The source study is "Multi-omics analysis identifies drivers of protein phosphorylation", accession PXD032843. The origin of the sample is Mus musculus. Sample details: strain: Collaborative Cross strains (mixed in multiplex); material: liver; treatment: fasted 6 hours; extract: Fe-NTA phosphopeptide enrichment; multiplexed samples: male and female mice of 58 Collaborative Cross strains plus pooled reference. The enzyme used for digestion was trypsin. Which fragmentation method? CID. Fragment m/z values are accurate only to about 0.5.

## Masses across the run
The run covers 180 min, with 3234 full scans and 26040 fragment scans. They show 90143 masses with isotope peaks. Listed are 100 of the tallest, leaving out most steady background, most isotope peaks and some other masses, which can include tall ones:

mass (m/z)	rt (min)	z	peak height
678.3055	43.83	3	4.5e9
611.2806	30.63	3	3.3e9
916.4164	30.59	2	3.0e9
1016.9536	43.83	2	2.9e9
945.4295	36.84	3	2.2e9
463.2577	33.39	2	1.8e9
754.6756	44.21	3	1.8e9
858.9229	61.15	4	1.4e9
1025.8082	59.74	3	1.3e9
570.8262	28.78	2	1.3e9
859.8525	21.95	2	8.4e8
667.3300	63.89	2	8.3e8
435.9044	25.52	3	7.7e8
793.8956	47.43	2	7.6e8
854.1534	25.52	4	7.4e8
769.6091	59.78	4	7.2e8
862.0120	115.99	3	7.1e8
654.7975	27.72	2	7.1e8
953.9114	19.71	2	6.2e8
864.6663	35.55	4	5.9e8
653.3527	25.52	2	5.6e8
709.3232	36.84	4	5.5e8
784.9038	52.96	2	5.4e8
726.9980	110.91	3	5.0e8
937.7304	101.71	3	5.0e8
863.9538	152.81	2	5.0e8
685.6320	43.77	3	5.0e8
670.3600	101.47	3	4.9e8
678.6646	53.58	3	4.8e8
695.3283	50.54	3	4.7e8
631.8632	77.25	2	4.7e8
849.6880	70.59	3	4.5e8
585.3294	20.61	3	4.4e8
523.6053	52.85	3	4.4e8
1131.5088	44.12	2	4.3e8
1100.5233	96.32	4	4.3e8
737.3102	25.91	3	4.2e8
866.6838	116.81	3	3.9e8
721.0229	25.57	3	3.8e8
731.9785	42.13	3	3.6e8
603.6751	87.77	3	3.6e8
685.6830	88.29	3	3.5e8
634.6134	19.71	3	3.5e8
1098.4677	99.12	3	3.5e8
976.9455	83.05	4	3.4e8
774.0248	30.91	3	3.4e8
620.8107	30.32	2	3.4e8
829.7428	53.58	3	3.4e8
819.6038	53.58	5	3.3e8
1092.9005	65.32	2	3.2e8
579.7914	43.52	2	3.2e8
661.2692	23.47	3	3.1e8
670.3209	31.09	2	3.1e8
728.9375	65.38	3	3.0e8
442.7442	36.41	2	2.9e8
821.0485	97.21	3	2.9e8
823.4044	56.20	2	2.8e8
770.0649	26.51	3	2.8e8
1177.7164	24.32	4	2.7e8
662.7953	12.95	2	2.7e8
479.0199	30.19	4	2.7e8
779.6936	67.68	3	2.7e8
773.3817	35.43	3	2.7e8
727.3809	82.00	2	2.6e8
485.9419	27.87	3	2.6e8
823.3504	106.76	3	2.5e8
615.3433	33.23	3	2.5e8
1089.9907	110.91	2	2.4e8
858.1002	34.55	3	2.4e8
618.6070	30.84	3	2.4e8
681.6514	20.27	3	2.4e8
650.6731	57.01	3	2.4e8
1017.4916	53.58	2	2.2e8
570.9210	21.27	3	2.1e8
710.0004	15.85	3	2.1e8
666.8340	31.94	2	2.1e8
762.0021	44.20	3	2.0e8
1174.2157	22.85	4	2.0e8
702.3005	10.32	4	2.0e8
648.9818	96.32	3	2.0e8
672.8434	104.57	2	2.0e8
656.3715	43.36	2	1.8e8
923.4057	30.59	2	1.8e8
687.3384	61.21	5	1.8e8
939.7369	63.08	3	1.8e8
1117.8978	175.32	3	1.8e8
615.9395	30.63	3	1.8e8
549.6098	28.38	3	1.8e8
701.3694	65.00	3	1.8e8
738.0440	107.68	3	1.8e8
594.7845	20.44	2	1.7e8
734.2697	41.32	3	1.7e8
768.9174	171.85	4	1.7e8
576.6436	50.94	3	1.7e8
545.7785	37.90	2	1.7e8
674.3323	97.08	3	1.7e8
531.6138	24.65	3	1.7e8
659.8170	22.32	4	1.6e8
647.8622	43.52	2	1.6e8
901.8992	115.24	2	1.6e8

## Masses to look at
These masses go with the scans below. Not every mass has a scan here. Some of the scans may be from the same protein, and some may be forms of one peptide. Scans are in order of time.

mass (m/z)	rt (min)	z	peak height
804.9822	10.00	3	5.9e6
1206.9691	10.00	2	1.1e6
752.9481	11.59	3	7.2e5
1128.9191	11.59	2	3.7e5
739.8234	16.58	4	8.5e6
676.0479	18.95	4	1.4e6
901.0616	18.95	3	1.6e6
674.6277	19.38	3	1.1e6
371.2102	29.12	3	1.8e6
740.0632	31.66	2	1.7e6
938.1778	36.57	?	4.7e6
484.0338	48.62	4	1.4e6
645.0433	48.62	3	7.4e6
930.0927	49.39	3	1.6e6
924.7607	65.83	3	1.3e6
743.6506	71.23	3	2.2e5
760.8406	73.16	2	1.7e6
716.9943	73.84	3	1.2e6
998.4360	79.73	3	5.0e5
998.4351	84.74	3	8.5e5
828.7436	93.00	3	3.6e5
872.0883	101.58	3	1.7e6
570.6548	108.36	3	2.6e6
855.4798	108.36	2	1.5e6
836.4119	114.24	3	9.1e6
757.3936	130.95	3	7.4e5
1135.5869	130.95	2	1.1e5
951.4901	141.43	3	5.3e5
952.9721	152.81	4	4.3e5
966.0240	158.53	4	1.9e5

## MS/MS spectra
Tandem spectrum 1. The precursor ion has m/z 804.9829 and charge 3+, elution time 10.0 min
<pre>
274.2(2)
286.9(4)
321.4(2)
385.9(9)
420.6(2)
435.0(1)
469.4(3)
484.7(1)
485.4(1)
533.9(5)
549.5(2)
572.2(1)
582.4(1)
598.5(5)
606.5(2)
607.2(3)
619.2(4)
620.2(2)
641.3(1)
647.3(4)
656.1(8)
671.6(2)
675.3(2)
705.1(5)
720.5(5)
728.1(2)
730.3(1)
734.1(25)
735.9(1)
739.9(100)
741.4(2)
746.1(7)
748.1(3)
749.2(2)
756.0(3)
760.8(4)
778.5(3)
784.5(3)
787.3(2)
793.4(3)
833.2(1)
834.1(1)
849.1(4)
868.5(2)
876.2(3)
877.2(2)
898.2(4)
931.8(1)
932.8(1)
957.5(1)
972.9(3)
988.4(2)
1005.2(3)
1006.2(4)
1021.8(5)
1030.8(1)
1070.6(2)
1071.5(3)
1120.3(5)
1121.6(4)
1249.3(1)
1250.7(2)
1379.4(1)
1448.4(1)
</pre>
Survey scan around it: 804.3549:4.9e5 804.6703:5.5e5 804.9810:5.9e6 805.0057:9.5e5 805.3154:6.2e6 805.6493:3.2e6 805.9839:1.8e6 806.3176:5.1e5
Peaks accounted for: y5 at 619.2, y6 +E at 748.1, y7 +Q at 876.2, y9 +DE at 1120.3, y10 +E at 1249.3, b8++ at 647.3, b8-H3PO4++ at 598.5, b9-H3PO4++ at 656.1, b10-H3PO4++ at 720.5, b11-H3PO4++ at 784.5, b12-H3PO4++ at 849.1, y5 13C at 620.2, y7 13C at 877.2
Likeliest peptide: (tmt)-RADS(ph)ES(ph)EEDEQESEEVR
Certainty: 99%

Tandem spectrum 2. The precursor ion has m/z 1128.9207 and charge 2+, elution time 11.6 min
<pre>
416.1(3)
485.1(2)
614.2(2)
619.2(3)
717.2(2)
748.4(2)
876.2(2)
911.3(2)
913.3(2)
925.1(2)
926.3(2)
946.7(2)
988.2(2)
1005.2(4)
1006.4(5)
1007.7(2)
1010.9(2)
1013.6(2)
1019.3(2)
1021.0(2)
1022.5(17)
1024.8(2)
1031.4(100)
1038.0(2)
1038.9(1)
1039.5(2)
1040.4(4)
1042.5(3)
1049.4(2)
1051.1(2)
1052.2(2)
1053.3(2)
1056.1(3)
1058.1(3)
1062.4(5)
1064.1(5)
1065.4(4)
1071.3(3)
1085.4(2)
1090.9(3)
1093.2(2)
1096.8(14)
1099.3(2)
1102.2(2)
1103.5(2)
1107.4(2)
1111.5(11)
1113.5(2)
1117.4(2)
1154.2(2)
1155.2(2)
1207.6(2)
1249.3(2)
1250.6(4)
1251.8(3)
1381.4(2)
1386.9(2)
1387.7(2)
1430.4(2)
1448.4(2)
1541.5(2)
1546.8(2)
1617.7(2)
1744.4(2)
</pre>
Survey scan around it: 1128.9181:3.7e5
Peaks accounted for: y5 at 619.2, y8 +EQE at 1005.2, y10 +ED at 1249.3, b2 +(tmt)-AD at 416.1, b9 at 1381.4, y8-NH3 at 988.2, y9-NH3 at 1103.5, b3-H3PO4 at 485.1, b4-H3PO4 at 614.2, b8-H3PO4 at 1154.2, b8-H3PO4 13C at 1155.2
Likeliest peptide: (tmt)-ADS(ph)ES(ph)EEDEQESEEVR
Certainty: 90%

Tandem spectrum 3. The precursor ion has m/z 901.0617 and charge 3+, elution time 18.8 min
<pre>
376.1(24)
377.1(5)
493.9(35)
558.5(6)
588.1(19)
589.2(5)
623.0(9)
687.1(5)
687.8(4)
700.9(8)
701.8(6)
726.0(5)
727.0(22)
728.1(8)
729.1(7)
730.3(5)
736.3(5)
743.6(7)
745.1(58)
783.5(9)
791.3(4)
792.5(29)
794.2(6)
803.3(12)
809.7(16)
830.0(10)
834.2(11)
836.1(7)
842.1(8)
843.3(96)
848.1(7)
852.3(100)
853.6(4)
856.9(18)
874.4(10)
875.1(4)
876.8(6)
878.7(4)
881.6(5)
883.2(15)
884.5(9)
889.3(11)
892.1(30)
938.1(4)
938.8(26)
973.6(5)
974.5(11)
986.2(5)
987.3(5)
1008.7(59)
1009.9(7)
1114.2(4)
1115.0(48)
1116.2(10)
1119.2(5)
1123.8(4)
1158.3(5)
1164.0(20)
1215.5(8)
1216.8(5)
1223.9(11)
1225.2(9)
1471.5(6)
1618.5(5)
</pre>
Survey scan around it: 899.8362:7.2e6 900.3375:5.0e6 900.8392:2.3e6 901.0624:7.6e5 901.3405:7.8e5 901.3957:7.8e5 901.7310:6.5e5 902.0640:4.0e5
Peaks accounted for: y4 at 376.1, y6 +PD at 588.1, b6++ at 623.0, b10++ at 874.4, b11++ +E at 938.8, b15++ at 1164.0, b18+++ +GSG at 843.3, y18-H3PO4++ at 1119.2, b3-H2O at 853.6, b13-H3PO4++ at 1008.7, b18-H3PO4++ at 1215.5, b4++ or y10-H3PO4++ at 493.9, b8++ or y14-H3PO4++ at 745.1, b9++ or y15-H3PO4++ at 809.7, y4 13C at 377.1, y6 13C at 589.2
Likeliest peptide: (tmt)-HFK(tmt)DEEEDEEEAS(ph)PDGSGR
Certainty: 99%

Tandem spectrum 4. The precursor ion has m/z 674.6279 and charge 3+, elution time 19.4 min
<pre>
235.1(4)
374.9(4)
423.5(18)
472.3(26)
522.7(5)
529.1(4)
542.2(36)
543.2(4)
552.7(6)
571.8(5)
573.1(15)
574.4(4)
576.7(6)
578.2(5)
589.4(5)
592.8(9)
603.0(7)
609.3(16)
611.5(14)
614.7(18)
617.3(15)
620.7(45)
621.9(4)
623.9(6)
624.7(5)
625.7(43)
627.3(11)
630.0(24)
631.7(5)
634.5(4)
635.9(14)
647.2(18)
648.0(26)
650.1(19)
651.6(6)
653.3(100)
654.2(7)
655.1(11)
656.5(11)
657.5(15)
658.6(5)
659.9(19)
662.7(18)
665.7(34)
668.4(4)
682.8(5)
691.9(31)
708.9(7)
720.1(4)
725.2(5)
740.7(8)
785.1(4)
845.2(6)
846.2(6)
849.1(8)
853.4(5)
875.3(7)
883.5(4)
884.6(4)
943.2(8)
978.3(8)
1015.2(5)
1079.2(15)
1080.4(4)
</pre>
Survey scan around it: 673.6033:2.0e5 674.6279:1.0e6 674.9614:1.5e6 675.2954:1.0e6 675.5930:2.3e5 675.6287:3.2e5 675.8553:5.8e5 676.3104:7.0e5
Peaks accounted for: y5 at 542.2, y7++ +HS(ph) at 423.5, y8 +P at 943.2, y8++ at 472.3, y9++ +T at 522.7, y11++ +EE at 651.6, y12++ +M(ox) at 725.2, b3 +(tmt)-PMD at 573.1, b4 +M(ox) at 720.1, b5 +E at 849.1, b6 +E at 978.3, b7 +T at 1079.2, b9++ +PH at 657.5, b12++ +S(ph)PQ at 853.4, y7-H3PO4++ at 374.9, b10-H3PO4++ at 691.9, b14-H3PO4++ at 875.3, b10++ or b11-H3PO4++ at 740.7, y5 13C at 543.2, b7 13C at 1080.4
Likeliest peptide: (tmt)-PMDM(ox)EETPHS(ph)PQAAR
Certainty: 80%
Not ruled out: (tmt)-PM(ox)DMEETPHS(ph)PQAAR (15%)

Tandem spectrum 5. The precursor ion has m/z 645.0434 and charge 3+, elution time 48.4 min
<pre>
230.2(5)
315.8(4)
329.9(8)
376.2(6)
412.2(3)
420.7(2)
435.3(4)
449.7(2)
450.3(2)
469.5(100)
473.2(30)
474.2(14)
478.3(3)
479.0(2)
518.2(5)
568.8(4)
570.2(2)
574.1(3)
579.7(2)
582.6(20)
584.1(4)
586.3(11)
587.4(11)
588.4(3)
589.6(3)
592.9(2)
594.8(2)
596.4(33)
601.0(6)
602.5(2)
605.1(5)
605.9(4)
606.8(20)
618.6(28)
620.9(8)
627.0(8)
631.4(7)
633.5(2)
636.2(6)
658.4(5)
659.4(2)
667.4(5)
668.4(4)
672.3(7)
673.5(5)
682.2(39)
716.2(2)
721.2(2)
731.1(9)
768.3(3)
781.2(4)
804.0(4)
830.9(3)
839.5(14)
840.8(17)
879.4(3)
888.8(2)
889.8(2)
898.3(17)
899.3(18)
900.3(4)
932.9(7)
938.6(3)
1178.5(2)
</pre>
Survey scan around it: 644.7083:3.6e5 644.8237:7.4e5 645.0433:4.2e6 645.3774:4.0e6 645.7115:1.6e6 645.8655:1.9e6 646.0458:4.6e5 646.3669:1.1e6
Peaks accounted for: y1 +K(tmt) at 376.2, y2 +P at 473.2, y4 +AQ at 672.3, y6 +PE at 898.3, y8 +LS(ph) at 1178.5, b2 +(tmt)-AK(tmt) at 658.4, b2++ at 329.9, b7++ at 631.4, b9++ +AQ at 731.1, b5-H3PO4++ at 469.5, b7-H3PO4++ at 582.6, b9-H3PO4++ at 682.2, b2 13C at 659.4
Likeliest peptide: (tmt)-AK(tmt)PLS(ph)PEAQPK(tmt)
Certainty: 99%

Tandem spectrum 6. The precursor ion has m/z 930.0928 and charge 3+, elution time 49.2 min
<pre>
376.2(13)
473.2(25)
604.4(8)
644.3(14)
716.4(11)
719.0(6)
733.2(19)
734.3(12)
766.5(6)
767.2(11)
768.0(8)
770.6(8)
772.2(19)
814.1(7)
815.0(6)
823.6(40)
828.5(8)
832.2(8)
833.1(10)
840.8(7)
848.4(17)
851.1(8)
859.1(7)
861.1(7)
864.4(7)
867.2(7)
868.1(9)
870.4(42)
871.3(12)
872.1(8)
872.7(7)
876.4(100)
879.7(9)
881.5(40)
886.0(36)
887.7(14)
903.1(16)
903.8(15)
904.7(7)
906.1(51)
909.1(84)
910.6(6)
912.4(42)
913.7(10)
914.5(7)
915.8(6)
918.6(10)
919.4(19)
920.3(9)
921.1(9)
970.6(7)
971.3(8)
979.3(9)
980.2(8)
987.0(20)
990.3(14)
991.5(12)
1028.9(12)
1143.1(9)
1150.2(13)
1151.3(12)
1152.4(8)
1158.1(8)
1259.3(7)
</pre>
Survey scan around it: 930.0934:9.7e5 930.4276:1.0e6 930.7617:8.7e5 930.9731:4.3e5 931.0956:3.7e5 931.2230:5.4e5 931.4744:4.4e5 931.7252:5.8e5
Peaks accounted for: y1 +K(tmt) at 376.2, y3 +EV at 604.4, y4 +E at 733.2, y5 +D at 848.4, y6 +A at 919.4, y7 +A at 990.3, y9++ +HC(cam) at 644.3, y12++ +TGS at 767.2, y13++ +L at 823.6, b17++ at 1028.9, b14-H3PO4++ at 851.1, b17-H3PO4++ at 979.3, b20-H3PO4++ at 1158.1, y11++ or y4-NH3 at 716.4, y6 13C at 920.3
Likeliest peptide: (tmt)-VM(ox)SS(ph)SNPDLTGSHC(cam)AADEEVK(tmt)
Certainty: 35%
Not ruled out: (tmt)-VM(ox)S(ph)SSNPDLTGSHC(cam)AADEEVK(tmt) (30%); (tmt)-VM(ox)SSS(ph)NPDLTGSHC(cam)AADEEVK(tmt) (25%)

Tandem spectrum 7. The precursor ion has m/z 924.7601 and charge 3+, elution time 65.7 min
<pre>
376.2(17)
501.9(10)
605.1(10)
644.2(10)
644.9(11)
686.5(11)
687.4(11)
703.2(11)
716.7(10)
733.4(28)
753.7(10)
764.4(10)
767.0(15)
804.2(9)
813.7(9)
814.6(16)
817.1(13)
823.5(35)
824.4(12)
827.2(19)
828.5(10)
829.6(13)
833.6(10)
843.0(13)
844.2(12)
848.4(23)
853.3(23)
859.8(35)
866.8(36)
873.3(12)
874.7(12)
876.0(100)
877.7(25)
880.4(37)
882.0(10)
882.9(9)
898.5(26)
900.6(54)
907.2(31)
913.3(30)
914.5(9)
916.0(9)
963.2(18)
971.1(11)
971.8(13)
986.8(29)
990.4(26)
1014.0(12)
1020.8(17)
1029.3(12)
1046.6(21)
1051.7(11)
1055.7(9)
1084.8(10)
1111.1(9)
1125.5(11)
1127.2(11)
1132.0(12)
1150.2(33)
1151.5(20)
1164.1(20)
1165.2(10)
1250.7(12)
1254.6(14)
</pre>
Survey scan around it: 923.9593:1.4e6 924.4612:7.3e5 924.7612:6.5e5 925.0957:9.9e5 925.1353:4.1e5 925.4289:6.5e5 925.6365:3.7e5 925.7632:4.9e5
Peaks accounted for: y1 +K(tmt) at 376.2, y4 +EEV at 733.4, y5 +D at 848.4, y7 +AA at 990.4, y12++ at 767.0, y13++ +L at 823.5, b16++ at 963.2, b18++ +DE at 1084.8, b14-H3PO4++ at 843.0, b20-H3PO4++ at 1150.2, b17++ or y17-H2O++ at 1020.8
Likeliest peptide: (tmt)-VMS(ph)SSNPDLTGSHC(cam)AADEEVK(tmt)
Certainty: 35%
Not ruled out: (tmt)-VMSSS(ph)NPDLTGSHC(cam)AADEEVK(tmt) (35%); (tmt)-VMSS(ph)SNPDLTGSHC(cam)AADEEVK(tmt) (30%)

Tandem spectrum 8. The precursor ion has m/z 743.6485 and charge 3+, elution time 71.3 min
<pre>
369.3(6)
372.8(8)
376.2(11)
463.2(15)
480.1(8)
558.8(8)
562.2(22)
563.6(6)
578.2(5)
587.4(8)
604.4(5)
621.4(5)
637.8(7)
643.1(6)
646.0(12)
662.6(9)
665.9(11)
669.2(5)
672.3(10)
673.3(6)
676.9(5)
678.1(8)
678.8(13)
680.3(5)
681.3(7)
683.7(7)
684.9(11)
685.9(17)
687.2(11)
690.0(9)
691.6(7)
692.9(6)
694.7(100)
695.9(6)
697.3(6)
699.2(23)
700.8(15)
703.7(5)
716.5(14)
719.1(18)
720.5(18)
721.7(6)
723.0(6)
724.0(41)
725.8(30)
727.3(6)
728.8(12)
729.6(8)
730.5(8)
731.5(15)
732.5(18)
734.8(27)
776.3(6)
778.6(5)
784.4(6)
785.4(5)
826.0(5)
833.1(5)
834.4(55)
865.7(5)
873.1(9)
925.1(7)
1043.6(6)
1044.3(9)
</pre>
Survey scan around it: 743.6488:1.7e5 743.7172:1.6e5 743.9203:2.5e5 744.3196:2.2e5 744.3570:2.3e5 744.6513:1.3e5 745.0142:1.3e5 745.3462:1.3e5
Peaks accounted for: y3 +PPR at 369.3, y7++ at 463.2, y11++ at 678.8, b8++ at 558.8, b9++ +G at 587.4, b11-H3PO4++ at 694.7
Likeliest peptide: (tmt)-DPTGC(cam)LNEGMT(ph)PPT(ph)PPR
Certainty: 90%

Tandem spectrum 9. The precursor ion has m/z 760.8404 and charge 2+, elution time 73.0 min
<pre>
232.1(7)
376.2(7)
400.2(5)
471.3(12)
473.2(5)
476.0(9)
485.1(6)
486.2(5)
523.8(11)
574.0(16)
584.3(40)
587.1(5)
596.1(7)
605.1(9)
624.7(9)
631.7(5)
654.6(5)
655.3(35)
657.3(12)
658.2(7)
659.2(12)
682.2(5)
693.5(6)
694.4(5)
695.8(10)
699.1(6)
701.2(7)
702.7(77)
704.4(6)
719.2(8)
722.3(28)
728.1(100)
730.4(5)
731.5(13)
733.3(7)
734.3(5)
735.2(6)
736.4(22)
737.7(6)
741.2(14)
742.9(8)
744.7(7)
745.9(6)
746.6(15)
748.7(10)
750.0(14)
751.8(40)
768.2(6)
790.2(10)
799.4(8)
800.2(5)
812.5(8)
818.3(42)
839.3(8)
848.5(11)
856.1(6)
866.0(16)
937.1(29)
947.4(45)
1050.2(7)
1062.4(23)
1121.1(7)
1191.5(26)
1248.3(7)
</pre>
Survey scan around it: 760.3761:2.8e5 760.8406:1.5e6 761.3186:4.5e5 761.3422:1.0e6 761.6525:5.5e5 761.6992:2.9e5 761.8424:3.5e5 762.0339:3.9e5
Peaks accounted for: y5 at 574.0, y7 +YE at 866.0, y8 +A at 937.1, y9 +I at 1050.2, b2 +(tmt)-GI at 400.2, b3 +A at 471.3, b4 +I at 584.3, b5 +A at 655.3, b6 +Y at 818.3, b7 +E at 947.4, b8 +D at 1062.4, b9 +E at 1191.5, b10 +G at 1248.3, y3-H3PO4 at 232.1, y5-H3PO4 at 476.0, y6-H3PO4 at 605.1, y7-H3PO4 at 768.2, y8-H3PO4 at 839.3, prec-H2O++ at 751.8
Likeliest peptide: (tmt)-GIAIAYEDEGSS(ph)
Certainty: 55%
Not ruled out: (tmt)-GIAIAYEDEGS(ph)S (45%)

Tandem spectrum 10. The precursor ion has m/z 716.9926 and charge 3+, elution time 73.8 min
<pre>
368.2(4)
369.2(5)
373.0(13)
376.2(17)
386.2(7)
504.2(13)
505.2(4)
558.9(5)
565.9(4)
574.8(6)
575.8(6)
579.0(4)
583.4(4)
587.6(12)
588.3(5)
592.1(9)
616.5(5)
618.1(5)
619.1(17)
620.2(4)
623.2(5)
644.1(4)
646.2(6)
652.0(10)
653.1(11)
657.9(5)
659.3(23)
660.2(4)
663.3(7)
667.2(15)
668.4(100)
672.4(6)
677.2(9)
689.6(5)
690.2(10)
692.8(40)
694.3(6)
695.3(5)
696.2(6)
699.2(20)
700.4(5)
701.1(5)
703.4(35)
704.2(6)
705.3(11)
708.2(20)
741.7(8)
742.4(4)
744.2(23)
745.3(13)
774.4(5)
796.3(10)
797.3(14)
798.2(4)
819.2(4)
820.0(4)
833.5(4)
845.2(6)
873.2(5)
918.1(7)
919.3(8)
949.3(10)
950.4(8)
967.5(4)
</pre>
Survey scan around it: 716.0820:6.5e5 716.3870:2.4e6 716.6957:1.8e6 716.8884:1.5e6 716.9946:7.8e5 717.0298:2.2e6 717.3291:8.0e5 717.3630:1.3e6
Peaks accounted for: y3 +PPR at 369.2, y6 +PPT(ph) at 744.2, b9++ at 587.6, b10++ +M at 653.1, b11++ +T at 703.4, y6 13C at 745.3
Likeliest peptide: (tmt)-DPTGC(cam)LNEGMTPPT(ph)PPR
Certainty: 90%

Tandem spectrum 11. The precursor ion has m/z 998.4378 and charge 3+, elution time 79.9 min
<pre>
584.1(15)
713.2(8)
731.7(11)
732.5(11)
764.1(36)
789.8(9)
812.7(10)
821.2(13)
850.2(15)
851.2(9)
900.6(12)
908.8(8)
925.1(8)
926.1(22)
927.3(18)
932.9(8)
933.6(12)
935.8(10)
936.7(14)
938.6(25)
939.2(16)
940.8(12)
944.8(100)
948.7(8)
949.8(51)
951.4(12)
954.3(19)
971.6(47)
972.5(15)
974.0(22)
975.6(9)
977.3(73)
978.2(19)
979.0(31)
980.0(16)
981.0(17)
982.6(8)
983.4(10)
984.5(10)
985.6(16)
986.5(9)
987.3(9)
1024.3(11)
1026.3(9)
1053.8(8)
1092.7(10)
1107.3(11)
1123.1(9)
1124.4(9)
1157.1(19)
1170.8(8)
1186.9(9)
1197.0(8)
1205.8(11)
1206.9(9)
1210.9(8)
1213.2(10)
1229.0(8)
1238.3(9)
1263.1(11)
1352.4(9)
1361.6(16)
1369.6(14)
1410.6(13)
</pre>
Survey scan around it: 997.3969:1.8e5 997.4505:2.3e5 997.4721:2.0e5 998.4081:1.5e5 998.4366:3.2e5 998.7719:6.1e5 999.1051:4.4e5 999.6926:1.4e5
Peaks accounted for: y4 at 584.1, y5 +E at 713.2, y6 +H at 850.2, y8 +EQ at 1107.3, y12++ at 764.1, y16++ at 935.8, y17++ +V at 985.6, y21++ at 1213.2, b7 at 1024.3, b12-H3PO4 at 1369.6, y13++ or b15-H3PO4++ at 821.2, b22++ or b11 at 1352.4, y6 13C at 851.2
Likeliest peptide: (tmt)-TAS(ph)NIIDVSAADSQGM(ox)EQHEYMDR
Certainty: 65%
Not ruled out: (tmt)-T(ph)ASNIIDVSAADSQGM(ox)EQHEYMDR (25%); (tmt)-TASNIIDVS(ph)AADSQGM(ox)EQHEYMDR (10%)

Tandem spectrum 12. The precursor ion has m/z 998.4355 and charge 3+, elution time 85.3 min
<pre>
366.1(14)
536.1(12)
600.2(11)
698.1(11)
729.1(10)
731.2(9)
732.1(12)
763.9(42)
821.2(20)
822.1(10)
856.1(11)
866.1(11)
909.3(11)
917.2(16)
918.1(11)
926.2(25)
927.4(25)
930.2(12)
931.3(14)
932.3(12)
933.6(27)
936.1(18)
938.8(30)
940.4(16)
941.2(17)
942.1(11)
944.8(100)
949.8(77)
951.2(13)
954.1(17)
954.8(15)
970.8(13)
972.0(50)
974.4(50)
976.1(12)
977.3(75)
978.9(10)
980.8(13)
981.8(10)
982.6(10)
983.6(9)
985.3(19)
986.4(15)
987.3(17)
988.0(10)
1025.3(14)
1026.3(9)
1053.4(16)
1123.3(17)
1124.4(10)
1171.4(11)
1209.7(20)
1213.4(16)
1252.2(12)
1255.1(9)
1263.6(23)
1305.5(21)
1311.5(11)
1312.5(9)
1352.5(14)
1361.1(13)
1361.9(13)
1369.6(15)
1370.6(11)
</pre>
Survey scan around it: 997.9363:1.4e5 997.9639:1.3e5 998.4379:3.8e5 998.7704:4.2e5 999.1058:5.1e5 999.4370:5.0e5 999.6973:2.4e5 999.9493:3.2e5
Peaks accounted for: y4 at 600.2, y10 at 1311.5, y12++ +SQ at 763.9, y17++ at 985.3, y21++ at 1213.4, b10-H2O at 1263.6, b23-H3PO4++ at 1361.1, y5 or b13-H3PO4++ at 729.1, y13++ or b15-H3PO4++ at 821.2, y16++ or b16++ at 936.1, b11 or b22++ at 1352.5, y10 13C at 1312.5
Likeliest peptide: (tmt)-TAS(ph)NIIDVSAADSQGMEQHEYM(ox)DR
Certainty: 45%
Not ruled out: (tmt)-TASNIIDVS(ph)AADSQGMEQHEYM(ox)DR (35%); (tmt)-T(ph)ASNIIDVSAADSQGMEQHEYM(ox)DR (15%)

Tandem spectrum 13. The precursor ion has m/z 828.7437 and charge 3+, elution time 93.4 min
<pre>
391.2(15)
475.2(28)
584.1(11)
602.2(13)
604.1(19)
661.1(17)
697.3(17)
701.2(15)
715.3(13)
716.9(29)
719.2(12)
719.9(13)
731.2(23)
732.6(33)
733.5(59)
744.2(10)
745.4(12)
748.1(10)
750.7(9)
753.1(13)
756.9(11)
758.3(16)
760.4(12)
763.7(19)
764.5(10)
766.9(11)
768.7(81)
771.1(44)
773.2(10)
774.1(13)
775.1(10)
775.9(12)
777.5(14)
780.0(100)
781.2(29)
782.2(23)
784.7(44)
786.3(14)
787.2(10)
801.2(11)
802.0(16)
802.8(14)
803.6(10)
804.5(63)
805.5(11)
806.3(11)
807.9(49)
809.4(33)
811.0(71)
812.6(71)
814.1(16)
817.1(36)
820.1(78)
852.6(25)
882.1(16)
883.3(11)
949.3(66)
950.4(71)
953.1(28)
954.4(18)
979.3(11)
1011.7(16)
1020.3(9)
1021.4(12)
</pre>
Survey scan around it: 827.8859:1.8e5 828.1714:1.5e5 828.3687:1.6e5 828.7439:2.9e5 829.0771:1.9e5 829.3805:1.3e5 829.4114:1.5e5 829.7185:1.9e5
Peaks accounted for: y9 at 949.3, y10 +A at 1020.3, y17++ at 802.0, b5 at 811.0, b12++ at 697.3, b13++ +A at 732.6, b14++ +A at 768.7, b15++ +P at 817.1, b14-H3PO4++ at 719.2, b15-H2O++ at 807.9
Likeliest peptide: (tmt)-GS(ph)FPLAASGPAQAAPAPPPEDAR
Certainty: 50%
Not ruled out: (tmt)-GSFPLAAS(ph)GPAQAAPAPPPEDAR (40%)

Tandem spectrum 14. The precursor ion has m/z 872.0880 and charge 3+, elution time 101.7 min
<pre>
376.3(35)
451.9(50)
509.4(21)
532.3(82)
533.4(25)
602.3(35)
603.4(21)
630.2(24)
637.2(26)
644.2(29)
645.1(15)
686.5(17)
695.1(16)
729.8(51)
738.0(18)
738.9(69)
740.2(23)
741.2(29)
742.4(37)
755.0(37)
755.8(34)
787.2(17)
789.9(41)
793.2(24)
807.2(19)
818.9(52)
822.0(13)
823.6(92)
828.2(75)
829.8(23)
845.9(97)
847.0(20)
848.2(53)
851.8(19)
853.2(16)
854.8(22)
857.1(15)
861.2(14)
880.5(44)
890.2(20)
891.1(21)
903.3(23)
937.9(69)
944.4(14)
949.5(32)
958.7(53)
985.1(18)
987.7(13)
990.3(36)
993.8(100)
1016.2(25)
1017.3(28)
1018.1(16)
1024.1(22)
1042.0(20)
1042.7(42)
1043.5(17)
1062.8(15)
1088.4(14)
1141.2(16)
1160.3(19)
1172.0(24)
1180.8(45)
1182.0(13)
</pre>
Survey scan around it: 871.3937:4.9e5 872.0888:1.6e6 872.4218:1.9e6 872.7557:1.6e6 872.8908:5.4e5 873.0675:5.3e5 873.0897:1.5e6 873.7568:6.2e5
Peaks accounted for: y1 +K(tmt) at 376.3, y3 +PE at 602.3, y13++ at 949.5, b4 at 630.2, b6 +SW at 903.3, b10++ at 686.5, b11++ +H at 755.0
Likeliest peptide: (tmt)-ISEASWLPEEHYSSS(ph)PEK(tmt)
Certainty: 75%
Not ruled out: (tmt)-ISEASWLPEEHYSS(ph)SPEK(tmt) (15%); (tmt)-ISEASWLPEEHYS(ph)SSPEK(tmt) (10%)

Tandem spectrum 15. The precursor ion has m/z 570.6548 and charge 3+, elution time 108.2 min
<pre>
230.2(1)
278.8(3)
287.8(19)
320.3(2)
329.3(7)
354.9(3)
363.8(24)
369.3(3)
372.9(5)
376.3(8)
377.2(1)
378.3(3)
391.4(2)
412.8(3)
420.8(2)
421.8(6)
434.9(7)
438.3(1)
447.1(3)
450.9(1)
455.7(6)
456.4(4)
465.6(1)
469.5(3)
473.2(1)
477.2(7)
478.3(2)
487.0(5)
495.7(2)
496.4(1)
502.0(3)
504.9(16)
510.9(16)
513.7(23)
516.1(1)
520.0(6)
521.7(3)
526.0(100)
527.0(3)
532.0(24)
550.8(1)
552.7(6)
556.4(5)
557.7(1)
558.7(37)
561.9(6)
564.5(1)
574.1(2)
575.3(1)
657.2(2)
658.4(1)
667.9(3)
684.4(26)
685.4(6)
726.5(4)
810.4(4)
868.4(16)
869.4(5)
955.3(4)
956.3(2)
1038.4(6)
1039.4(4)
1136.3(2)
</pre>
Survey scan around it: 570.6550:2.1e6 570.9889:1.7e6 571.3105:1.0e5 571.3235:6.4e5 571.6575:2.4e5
Peaks accounted for: y1 +K(tmt) at 376.3, y2 +T at 477.2, y3++ +P at 287.8, y4++ +T(ph) at 378.3, y5++ +S at 421.8, y7++ +PS at 513.7, b2 +(tmt)-LL at 456.4, b6 at 868.4, b6++ at 434.9, b7 +S at 955.3, b10++ +T(ph)PT at 667.9, y3-H2O at 556.4, y4-H3PO4++ at 329.3, y5-H3PO4++ at 372.9, y7-H2O++ at 504.9, b8-H3PO4++ at 520.0, b4 or y10++ at 684.4, y1 13C at 377.2, y2 13C at 478.3, b6 13C at 869.4, b7 13C at 956.3
Likeliest peptide: (tmt)-LLLDPSST(ph)PTK(tmt)
Certainty: 98%

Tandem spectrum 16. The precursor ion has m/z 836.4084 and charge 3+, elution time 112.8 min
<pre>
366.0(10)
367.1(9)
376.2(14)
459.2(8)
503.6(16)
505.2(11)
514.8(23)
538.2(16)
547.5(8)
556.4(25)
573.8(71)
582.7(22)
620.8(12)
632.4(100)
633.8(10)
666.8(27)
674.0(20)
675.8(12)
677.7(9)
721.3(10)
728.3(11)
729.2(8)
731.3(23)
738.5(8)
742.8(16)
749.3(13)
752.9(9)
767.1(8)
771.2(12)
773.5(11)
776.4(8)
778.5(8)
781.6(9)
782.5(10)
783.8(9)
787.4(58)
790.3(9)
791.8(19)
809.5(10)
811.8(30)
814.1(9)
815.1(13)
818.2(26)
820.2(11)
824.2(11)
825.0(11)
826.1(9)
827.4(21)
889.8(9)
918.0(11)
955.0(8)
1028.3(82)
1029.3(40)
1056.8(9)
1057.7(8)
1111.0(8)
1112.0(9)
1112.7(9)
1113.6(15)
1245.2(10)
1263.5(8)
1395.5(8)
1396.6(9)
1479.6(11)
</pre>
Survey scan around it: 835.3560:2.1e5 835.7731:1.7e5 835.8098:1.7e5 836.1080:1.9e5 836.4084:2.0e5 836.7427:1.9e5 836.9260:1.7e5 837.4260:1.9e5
Peaks accounted for: y8 at 1028.3, y8++ at 514.8, y14++ at 787.4, b5 at 749.3, b10++ at 582.7, b11 +V at 1263.5, b11++ at 632.4, b12++ +S at 675.8, b13 +E at 1479.6, b19++ at 1111.0, b6-H3PO4 at 738.5, b10-H2O++ at 573.8, b12-H2O++ at 666.8, b5-H2O or b13-H2O++ at 731.3, y8 13C at 1029.3
Likeliest peptide: (tmt)-S(ph)PALASVASAVSEPEPQC(cam)ELR
Certainty: 85%

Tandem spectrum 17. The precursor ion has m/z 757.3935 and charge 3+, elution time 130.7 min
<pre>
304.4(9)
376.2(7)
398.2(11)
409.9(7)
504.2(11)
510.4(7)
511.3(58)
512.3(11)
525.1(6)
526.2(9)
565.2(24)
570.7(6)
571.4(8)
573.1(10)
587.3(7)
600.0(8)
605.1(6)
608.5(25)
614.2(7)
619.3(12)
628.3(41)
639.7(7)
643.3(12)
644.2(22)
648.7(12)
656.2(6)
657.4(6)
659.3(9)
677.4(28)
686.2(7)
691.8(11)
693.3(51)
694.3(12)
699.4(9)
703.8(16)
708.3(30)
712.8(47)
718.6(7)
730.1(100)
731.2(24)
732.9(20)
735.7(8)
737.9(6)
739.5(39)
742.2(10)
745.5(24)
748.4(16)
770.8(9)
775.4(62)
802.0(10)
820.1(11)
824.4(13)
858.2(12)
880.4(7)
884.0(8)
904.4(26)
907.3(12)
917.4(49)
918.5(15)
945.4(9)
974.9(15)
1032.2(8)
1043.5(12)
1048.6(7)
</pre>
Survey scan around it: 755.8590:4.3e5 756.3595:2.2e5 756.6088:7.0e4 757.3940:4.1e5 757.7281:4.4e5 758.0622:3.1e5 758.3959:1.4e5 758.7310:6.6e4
Peaks accounted for: y4 at 504.2, y6 +PE at 730.1, y7 +Q at 858.2, y8 +S at 945.4, y9 +S at 1032.2, y10++ +P at 565.2, y11++ +S(ph) at 648.7, y12++ +G at 677.4, y14++ +PV at 775.4, y16++ +PL at 880.4, b2 +(tmt)-PA at 398.2, b3 +L at 511.3, b4 +P at 608.5, b7 +LPV at 917.4, b15++ at 884.0, b18++ +SLE at 1048.6, y11-H3PO4++ at 600.0, y11-H2O++ at 639.7, y12-H3PO4++ at 628.3, b11-H3PO4++ at 614.2, b13++ or b14-H3PO4++ at 770.8, b3 13C at 512.3, y6 13C at 731.2, b7 13C at 918.5
Likeliest peptide: (tmt)-PALPLPVGS(ph)PSSQPESLER
Certainty: 98%

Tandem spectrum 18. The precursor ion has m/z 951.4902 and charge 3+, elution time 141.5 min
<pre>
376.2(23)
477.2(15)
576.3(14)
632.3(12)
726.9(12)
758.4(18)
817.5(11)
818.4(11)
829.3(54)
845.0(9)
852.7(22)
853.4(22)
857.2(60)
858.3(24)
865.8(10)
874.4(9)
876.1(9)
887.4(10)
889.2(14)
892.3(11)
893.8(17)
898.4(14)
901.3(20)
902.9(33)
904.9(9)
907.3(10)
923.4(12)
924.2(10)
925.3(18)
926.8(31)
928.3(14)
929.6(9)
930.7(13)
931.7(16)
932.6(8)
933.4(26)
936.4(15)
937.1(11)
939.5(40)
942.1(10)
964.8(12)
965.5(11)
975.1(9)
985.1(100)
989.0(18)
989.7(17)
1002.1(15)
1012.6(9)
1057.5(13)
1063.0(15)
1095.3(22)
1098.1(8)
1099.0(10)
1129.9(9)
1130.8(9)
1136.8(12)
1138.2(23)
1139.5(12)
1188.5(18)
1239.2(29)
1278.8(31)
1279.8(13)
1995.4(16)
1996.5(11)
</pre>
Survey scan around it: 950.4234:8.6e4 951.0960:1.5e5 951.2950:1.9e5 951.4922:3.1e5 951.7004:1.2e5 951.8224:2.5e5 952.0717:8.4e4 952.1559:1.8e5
Peaks accounted for: y1 +K(tmt) at 376.2, y2 +T at 477.2, y3 +V at 576.3, y6 +PLA at 857.2, y16++ at 1012.6, b5 at 758.4, b6 +A at 829.3, b8 +PM at 1057.5, b15++ at 942.1, b21++ at 1239.2, b19-H2O++ at 1129.9, y14++ or a7 at 898.4, b20++ or y20-H2O++ at 1188.5
Likeliest peptide: (tmt)-DNLGEAPMTPTEETS(ph)LPLAVTK(tmt)
Certainty: 50%
Not ruled out: (tmt)-DNLGEAPMT(ph)PTEETSLPLAVTK(tmt) (25%); (tmt)-DNLGEAPMTPT(ph)EETSLPLAVTK(tmt) (5%); (tmt)-DNLGEAPMTPTEET(ph)SLPLAVTK(tmt) (5%)

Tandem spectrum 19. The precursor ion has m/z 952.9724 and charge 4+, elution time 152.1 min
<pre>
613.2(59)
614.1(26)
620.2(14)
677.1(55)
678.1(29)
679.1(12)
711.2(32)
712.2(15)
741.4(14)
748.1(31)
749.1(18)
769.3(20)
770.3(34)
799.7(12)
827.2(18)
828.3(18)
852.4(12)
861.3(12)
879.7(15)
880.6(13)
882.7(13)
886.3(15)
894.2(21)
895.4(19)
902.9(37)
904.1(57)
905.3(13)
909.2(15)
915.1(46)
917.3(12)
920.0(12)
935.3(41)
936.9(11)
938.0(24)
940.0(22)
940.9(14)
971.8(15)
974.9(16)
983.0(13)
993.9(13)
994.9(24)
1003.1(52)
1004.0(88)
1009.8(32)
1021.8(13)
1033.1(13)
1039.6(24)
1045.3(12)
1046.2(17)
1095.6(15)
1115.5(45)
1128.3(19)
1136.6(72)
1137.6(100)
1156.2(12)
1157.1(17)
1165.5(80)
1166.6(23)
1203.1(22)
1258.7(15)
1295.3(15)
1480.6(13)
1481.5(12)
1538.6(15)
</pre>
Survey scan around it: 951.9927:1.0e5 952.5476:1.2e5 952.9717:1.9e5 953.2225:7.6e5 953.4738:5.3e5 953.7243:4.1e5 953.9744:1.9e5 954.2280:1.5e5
Peaks accounted for: y5 at 620.2, y6 +G at 677.1, y7 +A at 748.1, y8 +L at 861.3, y20++ at 1003.1, y24++ at 1165.5, b4 at 711.2, b12 at 1480.6, b4-H3PO4 at 613.2, y23++ or y11 at 1136.6, b4-H3PO4 13C at 614.1, y6 13C at 678.1, b4 13C at 712.2, y7 13C at 749.1, b12 13C at 1481.5
Likeliest peptide: (tmt)-SQS(ph)VPASTGLGWGPGLGTPLQEGSVSSTLAGTQDTR
Certainty: 30%
Not ruled out: (tmt)-S(ph)QSVPASTGLGWGPGLGTPLQEGSVSSTLAGTQDTR (20%); (tmt)-SQSVPAS(ph)TGLGWGPGLGTPLQEGSVSSTLAGTQDTR (15%); (tmt)-SQSVPAST(ph)GLGWGPGLGTPLQEGSVSSTLAGTQDTR (15%)

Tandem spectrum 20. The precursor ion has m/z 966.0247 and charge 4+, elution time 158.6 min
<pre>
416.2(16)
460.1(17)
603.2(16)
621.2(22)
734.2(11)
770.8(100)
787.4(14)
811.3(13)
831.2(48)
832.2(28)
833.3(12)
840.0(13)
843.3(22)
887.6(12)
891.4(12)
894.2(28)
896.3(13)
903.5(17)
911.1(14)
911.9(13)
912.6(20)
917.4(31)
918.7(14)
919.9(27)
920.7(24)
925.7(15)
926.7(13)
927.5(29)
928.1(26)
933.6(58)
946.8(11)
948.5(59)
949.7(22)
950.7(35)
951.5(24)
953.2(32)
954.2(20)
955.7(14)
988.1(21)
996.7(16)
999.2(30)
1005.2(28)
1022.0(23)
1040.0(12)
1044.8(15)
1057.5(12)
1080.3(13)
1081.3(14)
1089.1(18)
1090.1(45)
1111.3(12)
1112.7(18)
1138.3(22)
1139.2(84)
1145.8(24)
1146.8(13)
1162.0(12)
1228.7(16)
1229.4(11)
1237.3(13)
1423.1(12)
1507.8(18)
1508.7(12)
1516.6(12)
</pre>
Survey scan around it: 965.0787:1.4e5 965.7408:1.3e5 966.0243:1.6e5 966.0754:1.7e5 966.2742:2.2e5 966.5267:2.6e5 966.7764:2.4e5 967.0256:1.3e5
Peaks accounted for: y4 at 621.2, y6++ +PL at 416.2, b19++ at 1005.2, y20-H3PO4++ at 1080.3, y27-H3PO4+++ at 933.6, y19+++ or y5 at 734.2, y6 or b16++ at 831.2, b27+++ or b8-NH3 at 948.5
Likeliest peptide: (tmt)-RASAGPVPGAVVIAEGLHPSLPS(ph)PTGNSTPLGTSK(tmt)
Certainty: 35%
Not ruled out: (tmt)-RASAGPVPGAVVIAEGLHPSLPSPTGNST(ph)PLGTSK(tmt) (25%); (tmt)-RASAGPVPGAVVIAEGLHPS(ph)LPSPTGNSTPLGTSK(tmt) (15%); (tmt)-RASAGPVPGAVVIAEGLHPSLPSPTGNS(ph)TPLGTSK(tmt) (10%)

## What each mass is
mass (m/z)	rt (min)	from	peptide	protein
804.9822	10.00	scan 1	(tmt)-RADS(ph)ES(ph)EEDEQESEEVR	Splicing factor C9orf78 homolog (Q3TQI7)
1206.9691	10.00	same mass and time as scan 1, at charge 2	(tmt)-RADS(ph)ES(ph)EEDEQESEEVR	Splicing factor C9orf78 homolog (Q3TQI7)
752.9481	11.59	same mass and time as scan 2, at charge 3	(tmt)-ADS(ph)ES(ph)EEDEQESEEVR	Splicing factor C9orf78 homolog (Q3TQI7)
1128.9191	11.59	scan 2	(tmt)-ADS(ph)ES(ph)EEDEQESEEVR	Splicing factor C9orf78 homolog (Q3TQI7)
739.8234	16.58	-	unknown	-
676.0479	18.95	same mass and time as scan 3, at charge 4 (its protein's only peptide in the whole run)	(tmt)-HFK(tmt)DEEEDEEEAS(ph)PDGSGR	Zbtb7a (rests on one peptide)
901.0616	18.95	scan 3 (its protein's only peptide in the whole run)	(tmt)-HFK(tmt)DEEEDEEEAS(ph)PDGSGR	Zbtb7a (rests on one peptide)
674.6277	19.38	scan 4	(tmt)-PMDM(ox)EETPHS(ph)PQAAR (site uncertain)	Rbm33
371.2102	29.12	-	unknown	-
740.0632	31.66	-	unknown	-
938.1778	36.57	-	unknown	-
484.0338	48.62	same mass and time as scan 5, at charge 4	(tmt)-AK(tmt)PLS(ph)PEAQPK(tmt)	Rbm33
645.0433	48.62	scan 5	(tmt)-AK(tmt)PLS(ph)PEAQPK(tmt)	Rbm33
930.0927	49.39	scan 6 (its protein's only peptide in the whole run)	(tmt)-VM(ox)SS(ph)SNPDLTGSHC(cam)AADEEVK(tmt) (site uncertain)	Dock8 (rests on one peptide)
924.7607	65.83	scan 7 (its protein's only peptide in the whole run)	(tmt)-VMS(ph)SSNPDLTGSHC(cam)AADEEVK(tmt) (site uncertain)	Dock8 (rests on one peptide)
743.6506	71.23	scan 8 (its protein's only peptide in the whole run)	(tmt)-DPTGC(cam)LNEGMT(ph)PPT(ph)PPR	Kalrn (rests on one peptide)
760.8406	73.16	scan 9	(tmt)-GIAIAYEDEGSS(ph) (site uncertain)	Dph2
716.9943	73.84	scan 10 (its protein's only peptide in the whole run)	(tmt)-DPTGC(cam)LNEGMTPPT(ph)PPR	Kalrn (rests on one peptide)
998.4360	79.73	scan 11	(tmt)-TAS(ph)NIIDVSAADSQGM(ox)EQHEYMDR (site uncertain)	Lamtor1
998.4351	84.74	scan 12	(tmt)-TAS(ph)NIIDVSAADSQGMEQHEYM(ox)DR (site uncertain)	Lamtor1
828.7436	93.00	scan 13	(tmt)-GS(ph)FPLAASGPAQAAPAPPPEDAR (site uncertain)	Plpp6
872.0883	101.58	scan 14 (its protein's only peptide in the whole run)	(tmt)-ISEASWLPEEHYSSS(ph)PEK(tmt) (site uncertain)	Dmxl1 (rests on one peptide)
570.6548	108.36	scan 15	(tmt)-LLLDPSST(ph)PTK(tmt)	Lamtor1
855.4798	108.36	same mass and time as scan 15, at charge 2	(tmt)-LLLDPSST(ph)PTK(tmt)	Lamtor1
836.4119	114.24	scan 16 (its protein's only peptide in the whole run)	(tmt)-S(ph)PALASVASAVSEPEPQC(cam)ELR	Fam8a1 (rests on one peptide)
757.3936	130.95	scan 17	(tmt)-PALPLPVGS(ph)PSSQPESLER	Dph2
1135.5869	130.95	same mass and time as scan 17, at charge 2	(tmt)-PALPLPVGS(ph)PSSQPESLER	Dph2
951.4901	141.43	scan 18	(tmt)-DNLGEAPMTPTEETS(ph)LPLAVTK(tmt) (site uncertain)	Nbeal2
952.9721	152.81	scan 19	(tmt)-SQS(ph)VPASTGLGWGPGLGTPLQEGSVSSTLAGTQDTR (only a guess)	Nbeal2, if the peptide is right
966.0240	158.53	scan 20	(tmt)-RASAGPVPGAVVIAEGLHPSLPS(ph)PTGNSTPLGTSK(tmt) (site uncertain)	Tbc1d10b

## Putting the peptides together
- Scans 1 and 2: 2 peptides of Splicing factor C9orf78 homolog (Q3TQI7). These scans cover residues 12-28 of its 289 residues.
- Scans 4 and 5: 2 peptides of RNA-binding protein 33 (Rbm33, Q9CXK9). These scans cover residues 812-822 and 993-1007 of its 1231 residues.
- Scans 9 and 17: 2 peptides of 2-(3-amino-3-carboxypropyl)histidine synthase subunit 2 (Dph2, Q9CR25). These scans cover residues 180-198 and 478-489 of its 489 residues.
- Scans 11, 12 and 15: 2 peptides of Ragulator complex protein LAMTOR1 (Lamtor1, Q9CQ22). These scans cover residues 21-31 and 61-84 of its 161 residues.